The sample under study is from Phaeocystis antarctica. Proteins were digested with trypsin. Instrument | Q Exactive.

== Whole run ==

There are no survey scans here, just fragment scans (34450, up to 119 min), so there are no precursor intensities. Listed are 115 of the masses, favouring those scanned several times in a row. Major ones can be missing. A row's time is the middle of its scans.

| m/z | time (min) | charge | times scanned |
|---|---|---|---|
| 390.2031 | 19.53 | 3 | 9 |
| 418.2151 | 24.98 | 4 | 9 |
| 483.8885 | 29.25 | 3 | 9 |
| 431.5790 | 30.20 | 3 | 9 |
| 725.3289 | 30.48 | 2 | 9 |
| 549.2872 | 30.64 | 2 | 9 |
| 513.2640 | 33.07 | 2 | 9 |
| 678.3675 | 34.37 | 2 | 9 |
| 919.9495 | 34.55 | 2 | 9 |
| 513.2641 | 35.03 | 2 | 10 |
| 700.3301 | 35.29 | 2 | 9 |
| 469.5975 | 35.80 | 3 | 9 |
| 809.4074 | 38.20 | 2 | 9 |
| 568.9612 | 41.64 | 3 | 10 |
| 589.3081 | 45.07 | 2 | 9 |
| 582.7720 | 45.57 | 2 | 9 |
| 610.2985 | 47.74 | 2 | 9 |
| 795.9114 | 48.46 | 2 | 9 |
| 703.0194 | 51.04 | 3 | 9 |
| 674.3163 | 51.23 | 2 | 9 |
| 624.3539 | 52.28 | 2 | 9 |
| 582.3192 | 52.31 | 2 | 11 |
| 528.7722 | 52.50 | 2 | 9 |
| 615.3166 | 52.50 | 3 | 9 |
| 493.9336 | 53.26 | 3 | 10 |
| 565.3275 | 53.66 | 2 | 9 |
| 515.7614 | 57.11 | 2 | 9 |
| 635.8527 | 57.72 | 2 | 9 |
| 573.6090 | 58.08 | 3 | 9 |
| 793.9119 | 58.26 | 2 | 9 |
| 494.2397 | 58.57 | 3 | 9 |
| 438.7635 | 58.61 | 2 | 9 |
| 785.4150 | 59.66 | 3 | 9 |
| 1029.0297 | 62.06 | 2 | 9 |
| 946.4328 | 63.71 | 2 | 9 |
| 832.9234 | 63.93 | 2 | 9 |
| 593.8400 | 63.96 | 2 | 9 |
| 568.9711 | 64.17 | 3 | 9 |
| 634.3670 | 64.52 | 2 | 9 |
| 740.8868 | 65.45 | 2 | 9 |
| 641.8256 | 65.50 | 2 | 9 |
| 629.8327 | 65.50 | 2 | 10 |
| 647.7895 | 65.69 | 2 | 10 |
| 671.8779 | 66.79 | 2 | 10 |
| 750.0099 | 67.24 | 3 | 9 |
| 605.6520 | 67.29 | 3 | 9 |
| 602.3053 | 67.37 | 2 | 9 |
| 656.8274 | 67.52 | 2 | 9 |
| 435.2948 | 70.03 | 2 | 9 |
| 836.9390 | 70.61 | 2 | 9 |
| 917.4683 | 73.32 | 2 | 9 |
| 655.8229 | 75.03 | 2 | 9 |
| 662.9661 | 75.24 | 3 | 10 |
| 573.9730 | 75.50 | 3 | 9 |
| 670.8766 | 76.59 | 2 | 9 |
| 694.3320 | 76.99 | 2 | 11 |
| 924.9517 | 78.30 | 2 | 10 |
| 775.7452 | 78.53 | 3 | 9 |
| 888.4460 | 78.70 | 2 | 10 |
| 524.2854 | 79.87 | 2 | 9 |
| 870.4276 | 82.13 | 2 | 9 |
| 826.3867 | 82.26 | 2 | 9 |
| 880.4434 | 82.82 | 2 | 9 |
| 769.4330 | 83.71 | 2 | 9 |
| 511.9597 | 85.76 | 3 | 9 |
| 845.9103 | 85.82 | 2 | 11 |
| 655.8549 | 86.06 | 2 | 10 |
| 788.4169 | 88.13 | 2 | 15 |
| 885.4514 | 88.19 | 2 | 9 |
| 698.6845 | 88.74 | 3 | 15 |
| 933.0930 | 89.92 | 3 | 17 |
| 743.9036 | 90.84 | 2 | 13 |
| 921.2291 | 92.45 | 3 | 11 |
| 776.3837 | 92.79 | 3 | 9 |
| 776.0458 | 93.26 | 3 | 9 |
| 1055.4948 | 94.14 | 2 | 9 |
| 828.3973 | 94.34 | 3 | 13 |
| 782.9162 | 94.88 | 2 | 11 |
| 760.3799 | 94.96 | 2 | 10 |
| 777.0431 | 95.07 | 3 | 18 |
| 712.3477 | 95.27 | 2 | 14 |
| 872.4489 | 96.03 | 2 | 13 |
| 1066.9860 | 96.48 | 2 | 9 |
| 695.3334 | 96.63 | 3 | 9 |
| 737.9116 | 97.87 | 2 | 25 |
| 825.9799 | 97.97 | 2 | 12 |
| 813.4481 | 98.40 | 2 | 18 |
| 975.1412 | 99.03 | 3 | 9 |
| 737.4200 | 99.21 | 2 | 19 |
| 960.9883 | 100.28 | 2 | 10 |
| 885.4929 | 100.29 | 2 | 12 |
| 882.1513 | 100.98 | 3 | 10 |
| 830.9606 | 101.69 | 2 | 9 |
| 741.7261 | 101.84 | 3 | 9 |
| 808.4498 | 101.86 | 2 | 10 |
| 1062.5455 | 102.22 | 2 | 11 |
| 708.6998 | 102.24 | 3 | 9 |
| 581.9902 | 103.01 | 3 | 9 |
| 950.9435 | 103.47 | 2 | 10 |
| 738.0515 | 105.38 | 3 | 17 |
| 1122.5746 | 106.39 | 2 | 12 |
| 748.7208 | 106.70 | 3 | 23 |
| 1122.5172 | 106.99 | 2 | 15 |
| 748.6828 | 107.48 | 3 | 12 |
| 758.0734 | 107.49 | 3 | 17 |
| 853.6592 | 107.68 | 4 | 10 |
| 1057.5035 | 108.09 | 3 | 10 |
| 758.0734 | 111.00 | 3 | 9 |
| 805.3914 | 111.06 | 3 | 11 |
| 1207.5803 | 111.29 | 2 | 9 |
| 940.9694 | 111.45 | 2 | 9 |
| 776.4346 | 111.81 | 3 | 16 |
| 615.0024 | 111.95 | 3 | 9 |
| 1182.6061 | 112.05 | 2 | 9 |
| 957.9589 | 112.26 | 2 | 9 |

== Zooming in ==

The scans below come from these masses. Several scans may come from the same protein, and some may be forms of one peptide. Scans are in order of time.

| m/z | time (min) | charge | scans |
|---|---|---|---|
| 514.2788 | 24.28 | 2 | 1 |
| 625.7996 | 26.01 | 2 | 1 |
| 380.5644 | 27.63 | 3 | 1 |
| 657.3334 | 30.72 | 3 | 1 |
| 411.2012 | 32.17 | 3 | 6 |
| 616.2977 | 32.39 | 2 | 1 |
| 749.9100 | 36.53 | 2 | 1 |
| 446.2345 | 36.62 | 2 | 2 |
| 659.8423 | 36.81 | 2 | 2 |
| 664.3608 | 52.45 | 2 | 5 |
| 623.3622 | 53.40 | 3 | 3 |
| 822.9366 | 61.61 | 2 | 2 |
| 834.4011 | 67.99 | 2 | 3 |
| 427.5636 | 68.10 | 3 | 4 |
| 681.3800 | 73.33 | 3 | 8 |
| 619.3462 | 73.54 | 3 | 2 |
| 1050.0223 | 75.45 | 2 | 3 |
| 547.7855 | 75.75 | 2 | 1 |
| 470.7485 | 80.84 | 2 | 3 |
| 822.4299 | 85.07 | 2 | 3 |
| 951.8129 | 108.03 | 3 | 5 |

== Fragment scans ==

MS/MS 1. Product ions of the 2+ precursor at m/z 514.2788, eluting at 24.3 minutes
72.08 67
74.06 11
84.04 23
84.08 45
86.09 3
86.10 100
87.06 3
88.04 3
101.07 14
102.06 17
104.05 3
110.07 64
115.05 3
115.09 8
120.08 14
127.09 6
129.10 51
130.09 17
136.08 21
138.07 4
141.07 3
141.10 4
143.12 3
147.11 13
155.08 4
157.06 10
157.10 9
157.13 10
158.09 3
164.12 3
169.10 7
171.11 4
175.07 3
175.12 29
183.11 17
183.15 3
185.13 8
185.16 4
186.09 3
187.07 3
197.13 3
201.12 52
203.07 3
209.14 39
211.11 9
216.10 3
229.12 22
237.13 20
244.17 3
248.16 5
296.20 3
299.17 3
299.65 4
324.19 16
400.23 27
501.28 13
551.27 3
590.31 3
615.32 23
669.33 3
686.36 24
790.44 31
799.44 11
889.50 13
Peak assignments:
175.12,y1+
400.23,y4+
501.28,y5+
615.32,y6+
686.36,y7+
799.44,y8+
229.12,b2+
158.09,y1-NH3+
299.65,y6-NH3++
669.33,y7-NH3+
211.11,b2-H2O+
324.19,b3-H2O+
102.06,a1+
201.12,a2+
141.10,PA-CO internal
157.13,LA-CO internal
169.10,PA internal
185.13,LA internal
186.09,AN internal
216.10,NT internal
72.08,imm(V)
74.06,imm(T)
84.04,imm(E-H2O)
86.10,imm(L/I)
87.06,imm(N)
Best candidate: EVLANTPAGR [confident]

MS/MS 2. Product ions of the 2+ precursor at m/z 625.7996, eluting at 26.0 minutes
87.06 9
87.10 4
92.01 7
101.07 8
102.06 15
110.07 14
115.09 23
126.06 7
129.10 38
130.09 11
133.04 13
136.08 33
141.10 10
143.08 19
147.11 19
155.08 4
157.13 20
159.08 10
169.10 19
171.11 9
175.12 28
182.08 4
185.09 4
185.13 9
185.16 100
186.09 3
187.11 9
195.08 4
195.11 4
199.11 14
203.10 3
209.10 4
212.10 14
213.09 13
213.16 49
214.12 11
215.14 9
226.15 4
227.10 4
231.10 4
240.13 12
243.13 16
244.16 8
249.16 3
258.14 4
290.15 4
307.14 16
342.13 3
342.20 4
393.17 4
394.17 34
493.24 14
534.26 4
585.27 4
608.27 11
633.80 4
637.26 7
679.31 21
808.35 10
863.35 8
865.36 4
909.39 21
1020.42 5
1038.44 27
Peak assignments:
147.11,y1+
307.14,y2+
394.17,y3+
493.24,y4+
608.27,y5+
679.31,y6+
808.35,y7+
909.39,y8+
1038.44,y9+
213.16,b2+
342.20,b3+
129.10,y1-H2O+
130.09,y1-NH3+
1020.42,y9-H2O+
185.16,a2+
169.10,VS-H2O internal
187.11,VS internal
203.10,ET-CO internal
213.09,ET-H2O internal
215.14,LE-CO internal
231.10,ET internal
243.13,LE internal
102.06,imm(E)
133.04,imm(C(cam))
Best candidate: VLETEADVSC[Carbamidomethyl]K [confident]

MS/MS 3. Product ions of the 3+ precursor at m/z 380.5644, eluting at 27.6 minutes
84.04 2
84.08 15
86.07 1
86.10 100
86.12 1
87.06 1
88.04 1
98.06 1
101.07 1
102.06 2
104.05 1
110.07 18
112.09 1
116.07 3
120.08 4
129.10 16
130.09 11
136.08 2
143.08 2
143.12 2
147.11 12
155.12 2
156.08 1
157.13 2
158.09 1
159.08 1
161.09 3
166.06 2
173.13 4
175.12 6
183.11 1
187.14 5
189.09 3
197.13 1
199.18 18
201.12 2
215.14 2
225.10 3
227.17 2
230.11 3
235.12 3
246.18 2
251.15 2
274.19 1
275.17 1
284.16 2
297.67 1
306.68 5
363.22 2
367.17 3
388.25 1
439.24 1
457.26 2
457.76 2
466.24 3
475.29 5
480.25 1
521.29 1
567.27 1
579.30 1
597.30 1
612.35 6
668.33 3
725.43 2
Peak assignments:
147.11,y1+
246.18,y2+
388.25,y4+
475.29,y5+
612.35,y6+
306.68,y6++
725.43,y7+
363.22,y7++
457.26,y9++
227.17,b2+
129.10,y1-H2O+
130.09,y1-NH3+
297.67,y6-H2O++
199.18,a2+
143.08,AA internal
159.08,SA internal
161.09,ST-CO internal
173.13,IS-CO internal
183.11,IS-H2O internal
187.14,TI-CO internal
189.09,ST internal
197.13,TI-H2O internal
201.12,IS internal
215.14,TI internal
225.10,HS internal
230.11,SAA internal
251.15,IH internal
367.17,HSAA internal
84.08,imm(K-NH3)
86.10,imm(L/I)
110.07,imm(H)
457.76,y9++ 13C
Best candidate: LISTIHSAAVK [confident]

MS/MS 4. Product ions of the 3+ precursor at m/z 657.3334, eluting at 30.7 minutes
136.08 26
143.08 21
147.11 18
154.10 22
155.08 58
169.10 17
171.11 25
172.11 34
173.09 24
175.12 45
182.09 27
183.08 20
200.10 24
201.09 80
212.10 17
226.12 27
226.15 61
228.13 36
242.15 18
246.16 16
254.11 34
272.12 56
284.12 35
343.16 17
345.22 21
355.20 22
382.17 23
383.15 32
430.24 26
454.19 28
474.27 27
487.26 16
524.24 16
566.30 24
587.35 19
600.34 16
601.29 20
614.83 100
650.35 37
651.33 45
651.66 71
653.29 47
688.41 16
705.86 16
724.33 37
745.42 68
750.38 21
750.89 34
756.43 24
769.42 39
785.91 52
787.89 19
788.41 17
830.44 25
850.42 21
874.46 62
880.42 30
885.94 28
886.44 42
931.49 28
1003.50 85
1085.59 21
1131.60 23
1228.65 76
Peak assignments:
175.12,y1+
246.16,y2+
345.22,y3+
474.27,y4+
587.35,y5+
745.42,y7+
874.46,y8+
1003.50,y9+
1131.60,y10+
566.30,y10++
1228.65,y11+
614.83,y11++
650.35,y12++
750.38,y14++
785.91,y15++
850.42,y16++
885.94,y17++
200.10,b2+
705.86,y13-H2O++
182.09,b2-H2O+
183.08,b2-NH3+
254.11,b3-NH3+
382.17,b4-H2O+
383.15,b4-NH3+
454.19,b5-NH3+
524.24,b6-H2O+
653.29,b7-H2O+
724.33,b8-H2O+
172.11,a2+
651.33,precursor-H2O+++
651.66,precursor-NH3+++
143.08,AA internal
169.10,AP internal
171.11,VA internal
173.09,AE-CO internal
201.09,AE internal
226.15,PK internal
272.12,AAE internal
343.16,AAEA internal
355.20,PKE internal
750.89,y14++ 13C
886.44,y17++ 13C
Best candidate: QAAEAAEAPKEEGTIEVAR [confident]

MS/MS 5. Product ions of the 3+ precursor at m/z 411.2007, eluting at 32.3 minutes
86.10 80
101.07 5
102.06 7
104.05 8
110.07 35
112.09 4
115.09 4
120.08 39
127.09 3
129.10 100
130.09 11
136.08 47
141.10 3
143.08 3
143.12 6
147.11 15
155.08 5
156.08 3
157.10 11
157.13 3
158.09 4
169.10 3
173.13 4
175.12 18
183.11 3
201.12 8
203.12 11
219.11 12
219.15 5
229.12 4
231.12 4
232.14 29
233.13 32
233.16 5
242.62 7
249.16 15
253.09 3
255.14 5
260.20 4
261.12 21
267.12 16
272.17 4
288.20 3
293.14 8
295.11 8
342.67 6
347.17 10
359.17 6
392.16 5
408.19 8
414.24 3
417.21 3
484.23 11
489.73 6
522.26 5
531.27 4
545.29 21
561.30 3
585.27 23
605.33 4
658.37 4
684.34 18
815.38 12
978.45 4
Peak assignments:
175.12,y1+
232.14,y2+
347.17,y3+
484.23,y4+
242.62,y4++
585.27,y5+
293.14,y5++
684.34,y6+
342.67,y6++
815.38,y7+
408.19,y7++
978.45,y8+
489.73,y8++
359.17,y9+++
157.10,b2+
417.21,b4+
158.09,y1-NH3+
129.10,a2+
173.13,VT-CO internal
183.11,VT-H2O internal
201.12,VT internal
203.12,MV-CO internal
231.12,MV internal
233.13,PY-CO internal
253.09,HD internal
261.12,PY internal
267.12,YM-CO internal
295.11,YM internal
392.16,PYM internal
104.05,imm(M)
110.07,imm(H)
112.09,imm(R-NH3)
136.08,imm(Y)
Best candidate: GVPYMVTHDGR [confident]

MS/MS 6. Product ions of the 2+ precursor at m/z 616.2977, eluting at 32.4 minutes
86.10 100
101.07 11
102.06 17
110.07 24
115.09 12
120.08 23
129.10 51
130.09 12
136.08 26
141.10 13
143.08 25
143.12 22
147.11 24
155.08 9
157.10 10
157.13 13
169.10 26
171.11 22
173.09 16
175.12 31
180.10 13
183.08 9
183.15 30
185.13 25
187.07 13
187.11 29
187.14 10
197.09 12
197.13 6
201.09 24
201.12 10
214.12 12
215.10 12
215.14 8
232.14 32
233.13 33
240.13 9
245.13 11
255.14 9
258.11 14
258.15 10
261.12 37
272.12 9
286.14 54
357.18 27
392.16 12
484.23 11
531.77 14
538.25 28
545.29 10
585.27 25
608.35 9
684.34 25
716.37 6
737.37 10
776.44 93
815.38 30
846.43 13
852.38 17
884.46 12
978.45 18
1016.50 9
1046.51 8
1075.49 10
Same neutral mass as scan 5, in a different charge state and at about the same time. The peaks in common include that scan's b2+, y1+, y2+, y4+, y5+, y6+, y7+ and y8+.
Peak assignments:
175.12,y1+
232.14,y2+
484.23,y4+
585.27,y5+
684.34,y6+
815.38,y7+
978.45,y8+
538.25,y9++
157.10,b2+
129.10,a2+
392.16,PYM internal
110.07,imm(H)
136.08,imm(Y)
Best candidate: GVPYMVTHDGR [confident]

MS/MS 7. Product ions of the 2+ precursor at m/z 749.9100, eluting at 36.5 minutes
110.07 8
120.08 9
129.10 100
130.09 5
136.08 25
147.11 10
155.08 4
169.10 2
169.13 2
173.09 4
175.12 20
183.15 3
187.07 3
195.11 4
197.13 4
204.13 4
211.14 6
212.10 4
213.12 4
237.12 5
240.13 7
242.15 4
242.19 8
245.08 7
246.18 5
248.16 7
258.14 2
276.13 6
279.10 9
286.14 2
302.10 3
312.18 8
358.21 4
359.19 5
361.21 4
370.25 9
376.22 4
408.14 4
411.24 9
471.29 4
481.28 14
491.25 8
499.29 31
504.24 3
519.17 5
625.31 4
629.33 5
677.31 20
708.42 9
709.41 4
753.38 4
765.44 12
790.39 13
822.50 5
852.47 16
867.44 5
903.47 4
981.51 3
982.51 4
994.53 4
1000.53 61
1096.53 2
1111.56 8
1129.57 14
Peak assignments:
147.11,y1+
248.16,y2+
376.22,y3+
491.25,y4+
677.31,y6+
790.39,y7+
903.47,y8+
1000.53,y9+
1129.57,y10+
629.33,y11++
242.15,b3+
370.25,b4+
499.29,b5+
822.50,b8+
129.10,y1-H2O+
130.09,y1-NH3+
358.21,y3-H2O+
359.19,y3-NH3+
1111.56,y10-H2O+
481.28,b5-H2O+
471.29,a5+
183.15,PL-CO internal
187.07,GE internal
211.14,PL internal
240.13,KE-H2O internal
242.19,LK internal
245.08,ED internal
258.14,KE internal
302.10,GED internal
625.31,PLIGED internal
Best candidate: AGLKEPLIGEDQTK [confident]

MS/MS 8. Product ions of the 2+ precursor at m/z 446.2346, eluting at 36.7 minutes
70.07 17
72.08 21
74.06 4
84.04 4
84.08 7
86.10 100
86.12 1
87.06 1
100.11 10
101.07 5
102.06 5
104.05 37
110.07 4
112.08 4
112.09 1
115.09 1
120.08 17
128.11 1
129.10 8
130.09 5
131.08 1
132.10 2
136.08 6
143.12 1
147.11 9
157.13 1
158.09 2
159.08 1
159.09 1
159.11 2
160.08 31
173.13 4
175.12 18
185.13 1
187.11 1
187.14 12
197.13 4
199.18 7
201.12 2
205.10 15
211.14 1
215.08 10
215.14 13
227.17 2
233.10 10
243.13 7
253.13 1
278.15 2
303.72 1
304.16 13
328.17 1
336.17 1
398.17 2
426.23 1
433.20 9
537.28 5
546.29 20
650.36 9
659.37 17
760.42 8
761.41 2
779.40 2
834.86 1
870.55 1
Peak assignments:
175.12,y1+
304.16,y2+
433.20,y3+
546.29,y4+
659.37,y5+
760.42,y6+
233.10,b2+
158.09,y1-NH3+
215.08,b2-H2O+
328.17,b3-H2O+
205.10,a2+
187.14,TI-CO internal
197.13,TI-H2O internal
199.18,IL-CO internal
215.14,TI internal
227.17,IL internal
243.13,LE internal
74.06,imm(T)
84.04,imm(E-H2O)
86.10,imm(L/I)
102.06,imm(E)
104.05,imm(M)
112.09,imm(R-NH3)
Best candidate: MTILEER [confident]

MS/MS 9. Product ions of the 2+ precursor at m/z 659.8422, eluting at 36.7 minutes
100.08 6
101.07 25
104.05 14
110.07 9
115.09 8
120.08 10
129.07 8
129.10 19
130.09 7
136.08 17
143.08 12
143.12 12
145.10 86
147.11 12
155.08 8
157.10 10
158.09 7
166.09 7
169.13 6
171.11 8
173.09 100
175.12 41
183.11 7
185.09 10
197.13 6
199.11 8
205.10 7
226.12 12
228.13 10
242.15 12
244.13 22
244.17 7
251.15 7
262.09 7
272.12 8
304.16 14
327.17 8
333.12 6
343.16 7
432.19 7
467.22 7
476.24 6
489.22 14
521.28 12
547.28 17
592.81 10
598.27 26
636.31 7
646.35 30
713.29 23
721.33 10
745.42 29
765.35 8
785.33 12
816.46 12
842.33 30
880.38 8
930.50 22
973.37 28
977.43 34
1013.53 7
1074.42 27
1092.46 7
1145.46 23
Peak assignments:
147.11,y1+
171.11,b2+
129.10,y1-H2O+
130.09,y1-NH3+
143.12,a2+
244.17,a3+
101.07,imm(Q)
104.05,imm(M)
Best candidate: AVTAQVMEAEAAK [doubtful]; or VGQMRVGERMR [doubtful]
More than one peptide fits the precursor and some of the fragments.

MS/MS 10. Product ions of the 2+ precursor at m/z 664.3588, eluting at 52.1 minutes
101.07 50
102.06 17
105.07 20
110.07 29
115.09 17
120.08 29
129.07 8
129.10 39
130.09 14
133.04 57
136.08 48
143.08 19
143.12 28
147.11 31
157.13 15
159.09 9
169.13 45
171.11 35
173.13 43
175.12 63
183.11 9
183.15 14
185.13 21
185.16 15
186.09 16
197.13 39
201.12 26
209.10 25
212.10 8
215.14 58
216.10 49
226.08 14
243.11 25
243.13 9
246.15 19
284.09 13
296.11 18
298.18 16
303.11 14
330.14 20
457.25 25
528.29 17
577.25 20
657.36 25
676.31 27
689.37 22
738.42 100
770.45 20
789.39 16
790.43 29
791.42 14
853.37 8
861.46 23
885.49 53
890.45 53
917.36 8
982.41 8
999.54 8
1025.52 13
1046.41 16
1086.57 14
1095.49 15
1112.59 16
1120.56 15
Peak assignments:
175.12,y1+
246.15,y2+
528.29,y6+
738.42,y8+
885.49,y9+
999.54,y10+
201.12,b2+
183.11,b2-H2O+
173.13,a2+
212.10,GGP internal
101.07,imm(Q)
120.08,imm(F)
Best candidate: SLQNFPIGGPAAR [confident]

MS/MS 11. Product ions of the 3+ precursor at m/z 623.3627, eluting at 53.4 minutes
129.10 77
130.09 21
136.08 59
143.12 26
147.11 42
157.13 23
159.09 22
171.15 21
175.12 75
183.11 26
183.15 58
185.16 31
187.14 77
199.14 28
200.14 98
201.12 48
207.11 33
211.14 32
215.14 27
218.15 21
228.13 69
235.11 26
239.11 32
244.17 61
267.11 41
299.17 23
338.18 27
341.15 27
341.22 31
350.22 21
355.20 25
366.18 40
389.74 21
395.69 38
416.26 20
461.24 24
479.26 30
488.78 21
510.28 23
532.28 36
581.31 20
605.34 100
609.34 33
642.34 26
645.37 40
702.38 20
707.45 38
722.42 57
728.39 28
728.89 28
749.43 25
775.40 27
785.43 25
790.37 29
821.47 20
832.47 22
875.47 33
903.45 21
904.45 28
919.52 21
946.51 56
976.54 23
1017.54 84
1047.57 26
Peak assignments:
147.11,y1+
244.17,y2+
341.22,y3+
785.43,y13++
129.10,y1-H2O+
130.09,y1-NH3+
143.12,a2+
Best candidate: GIKM[Oxidation]TILEERALRPPK [tentative]

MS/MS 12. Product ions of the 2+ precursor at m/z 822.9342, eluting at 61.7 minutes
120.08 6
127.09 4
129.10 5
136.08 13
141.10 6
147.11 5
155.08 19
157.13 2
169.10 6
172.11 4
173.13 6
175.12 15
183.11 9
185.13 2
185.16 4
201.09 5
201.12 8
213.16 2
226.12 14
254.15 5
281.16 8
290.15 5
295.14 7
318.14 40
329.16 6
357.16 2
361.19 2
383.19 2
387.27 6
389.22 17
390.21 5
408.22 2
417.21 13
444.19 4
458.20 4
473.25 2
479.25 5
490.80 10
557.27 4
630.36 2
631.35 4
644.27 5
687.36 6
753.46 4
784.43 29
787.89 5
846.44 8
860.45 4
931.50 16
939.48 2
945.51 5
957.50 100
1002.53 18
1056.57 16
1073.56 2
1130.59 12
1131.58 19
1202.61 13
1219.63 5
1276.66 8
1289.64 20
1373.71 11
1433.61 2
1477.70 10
Peak assignments:
175.12,y1+
387.27,y3+
630.36,y5+
860.45,y7+
957.50,y8+
479.25,y8++
1056.57,y9+
1219.63,y10+
1276.66,y11+
1373.71,y12+
687.36,y12++
201.12,b2+
939.48,y8-H2O+
1202.61,y10-NH3+
183.11,b2-H2O+
254.15,b3-H2O+
408.22,b5-H2O+
173.13,a2+
226.12,APG internal
318.14,PGY internal
417.21,PGYV internal
136.08,imm(Y)
Best candidate: ISAPGYVPTEQDVLR [confident]

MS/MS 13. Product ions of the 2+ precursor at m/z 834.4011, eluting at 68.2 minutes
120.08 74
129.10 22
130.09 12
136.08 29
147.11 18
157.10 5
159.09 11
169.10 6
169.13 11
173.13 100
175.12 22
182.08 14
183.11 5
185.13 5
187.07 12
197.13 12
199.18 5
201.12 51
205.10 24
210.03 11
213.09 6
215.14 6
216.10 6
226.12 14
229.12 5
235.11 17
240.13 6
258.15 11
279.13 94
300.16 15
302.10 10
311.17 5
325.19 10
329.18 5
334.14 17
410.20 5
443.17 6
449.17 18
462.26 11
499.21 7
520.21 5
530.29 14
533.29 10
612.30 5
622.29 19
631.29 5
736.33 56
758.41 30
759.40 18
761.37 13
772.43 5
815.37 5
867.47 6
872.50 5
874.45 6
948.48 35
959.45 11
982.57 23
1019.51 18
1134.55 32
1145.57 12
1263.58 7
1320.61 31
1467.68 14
Peak assignments:
147.11,y1+
462.26,y4+
622.29,y5+
736.33,y6+
948.48,y8+
1019.51,y9+
1134.55,y10+
1263.58,y11+
1320.61,y12+
1467.68,y13+
201.12,b2+
129.10,y1-H2O+
130.09,y1-NH3+
258.15,y2-H2O+
183.11,b2-H2O+
173.13,a2+
185.13,AL internal
187.07,GE internal
205.10,FG internal
229.12,VE internal
300.16,DAL internal
302.10,GED internal
334.14,FGE internal
449.17,FGED internal
120.08,imm(F)
Best candidate: SIFGEDALVNC[Carbamidomethyl]SVEK [confident]

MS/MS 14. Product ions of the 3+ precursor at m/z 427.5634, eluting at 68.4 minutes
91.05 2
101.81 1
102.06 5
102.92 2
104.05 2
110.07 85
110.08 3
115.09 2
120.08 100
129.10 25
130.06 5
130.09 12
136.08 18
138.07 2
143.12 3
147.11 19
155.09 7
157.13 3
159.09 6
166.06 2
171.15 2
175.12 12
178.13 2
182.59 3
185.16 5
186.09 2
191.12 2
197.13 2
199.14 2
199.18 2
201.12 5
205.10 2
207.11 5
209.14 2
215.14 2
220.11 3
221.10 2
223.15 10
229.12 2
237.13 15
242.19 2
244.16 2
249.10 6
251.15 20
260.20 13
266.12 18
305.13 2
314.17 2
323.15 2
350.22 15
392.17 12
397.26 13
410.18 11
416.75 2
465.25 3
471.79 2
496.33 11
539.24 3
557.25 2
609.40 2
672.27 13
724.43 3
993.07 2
Peak assignments:
147.11,y1+
260.20,y2+
397.26,y3+
496.33,y4+
609.40,y5+
724.43,y6+
266.12,b2+
323.15,b3+
410.18,b4+
557.25,b5+
672.27,b6+
129.10,y1-H2O+
130.09,y1-NH3+
242.19,y2-H2O+
249.10,b2-NH3+
305.13,b3-H2O+
392.17,b4-H2O+
539.24,b5-H2O+
186.09,QG internal
201.12,DI-CO internal
209.14,VH-CO internal
223.15,HL-CO internal
229.12,DI internal
237.13,VH internal
251.15,HL internal
350.22,IVH internal
465.25,DIVH internal
110.07,imm(H)
120.08,imm(F)
Best candidate: HQGSFDIVHLK [confident]

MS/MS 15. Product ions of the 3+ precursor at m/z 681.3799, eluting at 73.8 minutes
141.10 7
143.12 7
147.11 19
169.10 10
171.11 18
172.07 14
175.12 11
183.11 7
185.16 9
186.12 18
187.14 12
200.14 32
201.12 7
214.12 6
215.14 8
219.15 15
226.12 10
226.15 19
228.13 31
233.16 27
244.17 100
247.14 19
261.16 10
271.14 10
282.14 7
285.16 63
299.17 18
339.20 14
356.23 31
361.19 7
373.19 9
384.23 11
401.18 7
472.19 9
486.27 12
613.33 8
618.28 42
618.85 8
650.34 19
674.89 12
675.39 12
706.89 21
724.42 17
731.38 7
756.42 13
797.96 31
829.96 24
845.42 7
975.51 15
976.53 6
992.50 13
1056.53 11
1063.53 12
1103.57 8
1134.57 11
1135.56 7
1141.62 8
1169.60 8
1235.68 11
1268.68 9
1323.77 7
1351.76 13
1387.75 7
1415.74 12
Peak assignments:
147.11,y1+
244.17,y2+
650.34,y12++
706.89,y13++
756.42,y14++
829.96,y15++
171.11,b2+
285.16,b3+
384.23,b4+
226.15,y2-H2O+
1235.68,y12-CH4SO+
674.89,y13-CH4SO++
724.42,y14-CH4SO++
797.96,y15-CH4SO++
613.33,b6-NH3+
143.12,a2+
356.23,a4+
271.14,GNV internal
299.17,IGQ internal
361.19,NVF internal
Best candidate: LGNVFVIGQGNRPM[Oxidation]VSLPK [fairly confident]

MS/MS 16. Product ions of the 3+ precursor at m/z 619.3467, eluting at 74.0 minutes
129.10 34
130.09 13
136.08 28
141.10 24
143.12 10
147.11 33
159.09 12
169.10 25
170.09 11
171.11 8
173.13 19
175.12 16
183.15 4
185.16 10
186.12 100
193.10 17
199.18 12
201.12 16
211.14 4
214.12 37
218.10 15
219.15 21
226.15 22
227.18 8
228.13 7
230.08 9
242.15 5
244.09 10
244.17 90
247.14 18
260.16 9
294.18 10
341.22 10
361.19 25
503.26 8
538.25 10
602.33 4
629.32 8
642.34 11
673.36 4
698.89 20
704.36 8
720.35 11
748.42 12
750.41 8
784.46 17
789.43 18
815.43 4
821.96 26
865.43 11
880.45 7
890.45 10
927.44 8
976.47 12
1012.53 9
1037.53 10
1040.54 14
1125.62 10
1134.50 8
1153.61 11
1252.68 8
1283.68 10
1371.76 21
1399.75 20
Peak assignments:
147.11,y1+
244.17,y2+
1283.68,y12+
642.34,y12++
698.89,y13++
748.42,y14++
821.96,y15++
214.12,b2+
361.19,b3+
129.10,y1-H2O+
130.09,y1-NH3+
226.15,y2-H2O+
186.12,a2+
Best candidate: NVFVIGQGNRPMVSLPK [confident]

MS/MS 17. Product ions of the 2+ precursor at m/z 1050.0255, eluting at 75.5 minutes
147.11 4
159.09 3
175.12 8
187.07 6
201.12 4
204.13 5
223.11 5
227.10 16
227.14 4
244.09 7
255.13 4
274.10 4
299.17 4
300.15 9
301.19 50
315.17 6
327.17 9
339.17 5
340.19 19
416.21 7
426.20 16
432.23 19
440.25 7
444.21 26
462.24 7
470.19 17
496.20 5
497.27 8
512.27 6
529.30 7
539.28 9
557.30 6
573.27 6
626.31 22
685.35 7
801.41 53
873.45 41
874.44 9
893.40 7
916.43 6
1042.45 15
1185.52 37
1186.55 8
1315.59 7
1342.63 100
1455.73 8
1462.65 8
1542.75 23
Peak assignments:
147.11,y1+
204.13,y2+
301.19,y3+
432.23,y4+
873.45,y9+
1342.63,y13+
1542.75,y15+
315.17,b4+
444.21,b5+
557.30,b6+
426.20,b5-H2O+
539.28,b6-H2O+
626.31,b7-H2O+
416.21,a5+
529.30,a6+
187.07,GE internal
201.12,IS internal
227.10,PE internal
244.09,EN internal
300.15,LGE internal
340.19,LPE internal
470.19,PENE internal
573.27,PGSSIM internal
Best candidate: SGLGEISLPENEPGSSIMPGK [confident]

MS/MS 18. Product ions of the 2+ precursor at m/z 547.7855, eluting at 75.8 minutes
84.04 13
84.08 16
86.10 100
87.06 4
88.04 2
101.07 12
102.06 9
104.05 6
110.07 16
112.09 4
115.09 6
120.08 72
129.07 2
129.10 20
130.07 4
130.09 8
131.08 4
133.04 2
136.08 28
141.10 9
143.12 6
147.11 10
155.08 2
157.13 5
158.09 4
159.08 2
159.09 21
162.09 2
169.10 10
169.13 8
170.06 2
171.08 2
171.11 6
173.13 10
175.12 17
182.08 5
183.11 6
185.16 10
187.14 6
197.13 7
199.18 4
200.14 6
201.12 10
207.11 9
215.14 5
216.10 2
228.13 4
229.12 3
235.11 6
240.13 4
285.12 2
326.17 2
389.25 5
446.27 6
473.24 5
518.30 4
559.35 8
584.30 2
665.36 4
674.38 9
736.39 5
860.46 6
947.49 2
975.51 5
Peak assignments:
175.12,y1+
446.27,y4+
559.35,y5+
674.38,y6+
860.46,y7+
947.49,y8+
235.11,b2+
158.09,y1-NH3+
207.11,a2+
143.12,VA-CO internal
171.11,VA internal
201.12,DI-CO internal
229.12,DI internal
86.10,imm(L/I)
88.04,imm(D)
112.09,imm(R-NH3)
120.08,imm(F)
159.09,imm(W)
Best candidate: FSWDIVATR [confident]

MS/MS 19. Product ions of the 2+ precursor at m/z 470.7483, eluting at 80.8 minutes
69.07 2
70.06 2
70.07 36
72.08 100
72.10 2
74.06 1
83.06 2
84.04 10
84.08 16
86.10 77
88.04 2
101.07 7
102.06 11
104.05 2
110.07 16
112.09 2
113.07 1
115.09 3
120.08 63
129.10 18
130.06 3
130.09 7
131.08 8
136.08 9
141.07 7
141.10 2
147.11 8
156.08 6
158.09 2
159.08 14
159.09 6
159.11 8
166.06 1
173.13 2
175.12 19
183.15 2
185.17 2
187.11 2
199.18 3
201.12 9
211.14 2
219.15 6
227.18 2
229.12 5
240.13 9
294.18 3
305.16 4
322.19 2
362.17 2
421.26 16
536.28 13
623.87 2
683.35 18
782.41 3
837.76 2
Peak assignments:
175.12,y1+
322.19,y2+
421.26,y3+
536.28,y4+
683.35,y5+
159.08,b2+
158.09,y1-NH3+
305.16,y2-NH3+
141.07,b2-H2O+
240.13,b3-H2O+
131.08,a2+
159.11,SV-CO internal
187.11,SV internal
362.17,VFD internal
72.08,imm(V)
88.04,imm(D)
112.09,imm(R-NH3)
120.08,imm(F)
Best candidate: ASVFDVFR [confident]

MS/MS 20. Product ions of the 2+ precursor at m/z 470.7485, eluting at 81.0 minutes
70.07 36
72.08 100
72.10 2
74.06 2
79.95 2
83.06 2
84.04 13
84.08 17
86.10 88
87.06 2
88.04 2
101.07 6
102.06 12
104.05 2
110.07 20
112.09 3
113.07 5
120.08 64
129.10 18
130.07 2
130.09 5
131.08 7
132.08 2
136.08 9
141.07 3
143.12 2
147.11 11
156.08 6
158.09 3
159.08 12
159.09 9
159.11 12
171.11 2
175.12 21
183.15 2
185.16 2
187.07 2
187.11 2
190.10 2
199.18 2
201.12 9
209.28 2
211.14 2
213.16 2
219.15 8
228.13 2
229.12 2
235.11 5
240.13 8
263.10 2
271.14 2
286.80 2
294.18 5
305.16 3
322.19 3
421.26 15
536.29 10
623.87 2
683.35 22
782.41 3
The same precursor as scan 19 and at about the same time. The peaks in common include scan 19's b2+, y1+, y2+, y3+, y4+ and y5+.
Peak assignments:
175.12,y1+
322.19,y2+
421.26,y3+
536.29,y4+
683.35,y5+
782.41,y6+
159.08,b2+
158.09,y1-NH3+
305.16,y2-NH3+
141.07,b2-H2O+
240.13,b3-H2O+
131.08,a2+
159.11,SV-CO internal
187.11,SV internal
235.11,FD-CO internal
263.10,FD internal
72.08,imm(V)
88.04,imm(D)
112.09,imm(R-NH3)
120.08,imm(F)
Best candidate: ASVFDVFR [confident]

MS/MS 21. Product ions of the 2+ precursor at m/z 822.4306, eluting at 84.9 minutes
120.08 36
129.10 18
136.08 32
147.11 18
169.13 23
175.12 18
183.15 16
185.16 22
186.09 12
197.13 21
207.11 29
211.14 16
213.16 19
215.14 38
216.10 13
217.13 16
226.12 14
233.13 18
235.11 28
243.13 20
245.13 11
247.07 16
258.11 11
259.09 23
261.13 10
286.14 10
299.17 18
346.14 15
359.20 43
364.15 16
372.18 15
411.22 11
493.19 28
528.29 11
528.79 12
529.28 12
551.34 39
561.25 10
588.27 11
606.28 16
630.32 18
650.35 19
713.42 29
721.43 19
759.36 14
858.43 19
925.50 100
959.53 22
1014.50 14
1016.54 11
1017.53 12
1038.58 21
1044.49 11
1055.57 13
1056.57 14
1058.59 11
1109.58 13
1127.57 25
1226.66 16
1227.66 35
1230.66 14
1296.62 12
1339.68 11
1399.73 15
Peak assignments:
147.11,y1+
713.42,y7+
925.50,y9+
1038.58,y10+
235.11,b2+
364.15,b3+
493.19,b4+
606.28,b5+
129.10,y1-H2O+
346.14,b3-H2O+
588.27,b5-H2O+
207.11,a2+
226.12,GPA internal
372.18,EEL internal
120.08,imm(F)
Best candidate: SFEELLPDGPALVEK [confident]

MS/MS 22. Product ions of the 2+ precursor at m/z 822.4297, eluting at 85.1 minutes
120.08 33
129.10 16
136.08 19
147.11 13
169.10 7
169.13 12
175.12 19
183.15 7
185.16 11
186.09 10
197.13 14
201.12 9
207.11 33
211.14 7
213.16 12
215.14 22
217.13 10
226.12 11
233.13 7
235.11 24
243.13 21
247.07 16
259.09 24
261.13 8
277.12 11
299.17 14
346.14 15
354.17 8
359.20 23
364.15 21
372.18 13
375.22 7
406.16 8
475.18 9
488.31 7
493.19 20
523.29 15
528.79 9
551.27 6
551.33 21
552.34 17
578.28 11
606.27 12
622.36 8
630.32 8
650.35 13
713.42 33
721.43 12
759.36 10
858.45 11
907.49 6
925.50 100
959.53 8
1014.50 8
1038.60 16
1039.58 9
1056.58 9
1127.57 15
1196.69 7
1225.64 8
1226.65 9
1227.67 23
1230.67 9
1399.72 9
Same precursor as scan 21 and at about the same time. Recurring here: scan 21's b2+, b3+, b4+, b5+, y1+, y7+ and y9+.
Peak assignments:
147.11,y1+
375.22,y3+
488.31,y4+
713.42,y7+
925.50,y9+
235.11,b2+
364.15,b3+
493.19,b4+
606.27,b5+
129.10,y1-H2O+
907.49,y9-H2O+
346.14,b3-H2O+
475.18,b4-H2O+
207.11,a2+
578.28,a5+
226.12,GPA internal
354.17,EEL-H2O internal
372.18,EEL internal
406.16,FEE internal
120.08,imm(F)
Best candidate: SFEELLPDGPALVEK [confident]

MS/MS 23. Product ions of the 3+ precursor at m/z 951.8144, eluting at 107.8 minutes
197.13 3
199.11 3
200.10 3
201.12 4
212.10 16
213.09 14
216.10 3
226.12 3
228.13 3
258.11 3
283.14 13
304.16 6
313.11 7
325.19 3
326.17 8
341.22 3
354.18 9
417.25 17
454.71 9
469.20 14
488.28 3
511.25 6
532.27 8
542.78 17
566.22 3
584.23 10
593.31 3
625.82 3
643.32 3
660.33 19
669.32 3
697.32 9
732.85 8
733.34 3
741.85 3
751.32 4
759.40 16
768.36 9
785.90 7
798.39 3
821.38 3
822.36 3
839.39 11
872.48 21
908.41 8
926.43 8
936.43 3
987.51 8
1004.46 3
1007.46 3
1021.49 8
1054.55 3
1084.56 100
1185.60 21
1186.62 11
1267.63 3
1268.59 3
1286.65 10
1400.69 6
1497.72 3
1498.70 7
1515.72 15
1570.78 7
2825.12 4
Peak assignments:
304.16,y2+
417.25,y3+
532.27,y4+
660.33,y5+
759.40,y6+
872.48,y7+
987.51,y8+
1084.56,y9+
542.78,y9++
1185.60,y10+
593.31,y10++
1286.65,y11+
1400.69,y12+
1515.72,y13+
643.32,y5-NH3+
1497.72,y13-H2O+
1498.70,y13-NH3+
936.43,b10-H2O+
1007.46,b11-H2O+
197.13,VP internal
199.11,TP internal
201.12,SL internal
212.10,PN internal
213.09,PD internal
216.10,NT internal
228.13,VQ internal
258.11,AAD internal
283.14,PNA internal
326.17,PDL internal
341.22,LVQ internal
354.18,PNAA internal
469.20,PNAAD internal
584.23,PNAADD internal
Best candidate: SVPNAADDLAASLIDNTTPDLVQDIER [fairly confident]

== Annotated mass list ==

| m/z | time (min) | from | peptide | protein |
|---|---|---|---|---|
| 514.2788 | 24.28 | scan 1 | EVLANTPAGR | Calponin-homology (CH) domain-containing protein (A0A7S0HBS6) |
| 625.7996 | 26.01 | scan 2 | VLETEADVSC[Carbamidomethyl]K | Coatomer subunit beta (A0A7S0HJB8) |
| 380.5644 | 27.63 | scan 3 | LISTIHSAAVK | Coatomer subunit beta (A0A7S0HJB8) |
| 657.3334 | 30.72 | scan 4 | QAAEAAEAPKEEGTIEVAR | Coatomer subunit beta (A0A7S0HJB8) |
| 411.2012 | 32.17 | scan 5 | GVPYMVTHDGR | 40S ribosomal protein S4 (A0A7S0F2Y9) |
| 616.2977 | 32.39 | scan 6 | GVPYMVTHDGR | 40S ribosomal protein S4 (A0A7S0F2Y9) |
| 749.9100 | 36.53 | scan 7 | AGLKEPLIGEDQTK | Major facilitator superfamily (MFS) profile domain-containing protein (A0A7S0EQ20) |
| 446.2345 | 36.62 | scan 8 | MTILEER | 40S ribosomal protein S4 (A0A7S0F2Y9) |
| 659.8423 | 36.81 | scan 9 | AVTAQVMEAEAAK (only a guess) | Formate/nitrite transporter (A0A7S0E922), if the peptide is right |
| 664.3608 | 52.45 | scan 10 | SLQNFPIGGPAAR | fumarate hydratase (A0A7S0HHY4) |
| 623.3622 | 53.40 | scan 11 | GIKM[Oxidation]TILEERALRPPK (uncertain) | 40S ribosomal protein S4 (A0A7S0F2Y9), if the peptide is right |
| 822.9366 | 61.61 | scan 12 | ISAPGYVPTEQDVLR | Uncharacterized protein (A0A7S0E1U9) |
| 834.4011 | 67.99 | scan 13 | SIFGEDALVNC[Carbamidomethyl]SVEK | Coatomer subunit beta (A0A7S0HJB8) |
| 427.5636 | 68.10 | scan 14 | HQGSFDIVHLK | 40S ribosomal protein S4 (A0A7S0F2Y9) |
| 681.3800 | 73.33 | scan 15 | LGNVFVIGQGNRPM[Oxidation]VSLPK | 40S ribosomal protein S4 (A0A7S0F2Y9) |
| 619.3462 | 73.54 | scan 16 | NVFVIGQGNRPMVSLPK | 40S ribosomal protein S4 (A0A7S0F2Y9) |
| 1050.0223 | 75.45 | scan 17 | SGLGEISLPENEPGSSIMPGK | fumarate hydratase (A0A7S0HHY4) |
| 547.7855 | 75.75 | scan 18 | FSWDIVATR | Eukaryotic translation initiation factor 3 subunit D (A0A7S0E7X4) |
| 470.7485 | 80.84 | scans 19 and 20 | ASVFDVFR | Formate/nitrite transporter (A0A7S0E922) |
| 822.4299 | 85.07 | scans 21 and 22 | SFEELLPDGPALVEK | Coatomer subunit beta (A0A7S0HJB8) |
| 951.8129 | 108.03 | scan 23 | SVPNAADDLAASLIDNTTPDLVQDIER | prolyl aminopeptidase (A0A7S0EYC1) |

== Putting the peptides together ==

- Scans 2, 3, 4, 13, 21 and 22: 5 peptides of Coatomer subunit beta (PANT1444_LOCUS6532, A0A7S0HJB8). These scans cover residues 183-208, 398-408, 657-675 and 915-929 of its 962 residues.
- Scans 5, 6, 8, 14, 15 and 16: 5 peptides of 40S ribosomal protein S4 (PANT1444_LOCUS15742, A0A7S0F2Y9). These scans cover residues 145-155, 211-221, 232-250 and 256-262 of its 269 residues. Scan 11 may belong here too.
- Scans 10 and 17: 2 peptides of fumarate hydratase (PANT1444_LOCUS7463, A0A7S0HHY4). These scans cover residues 56-68 and 333-353 of its 497 residues.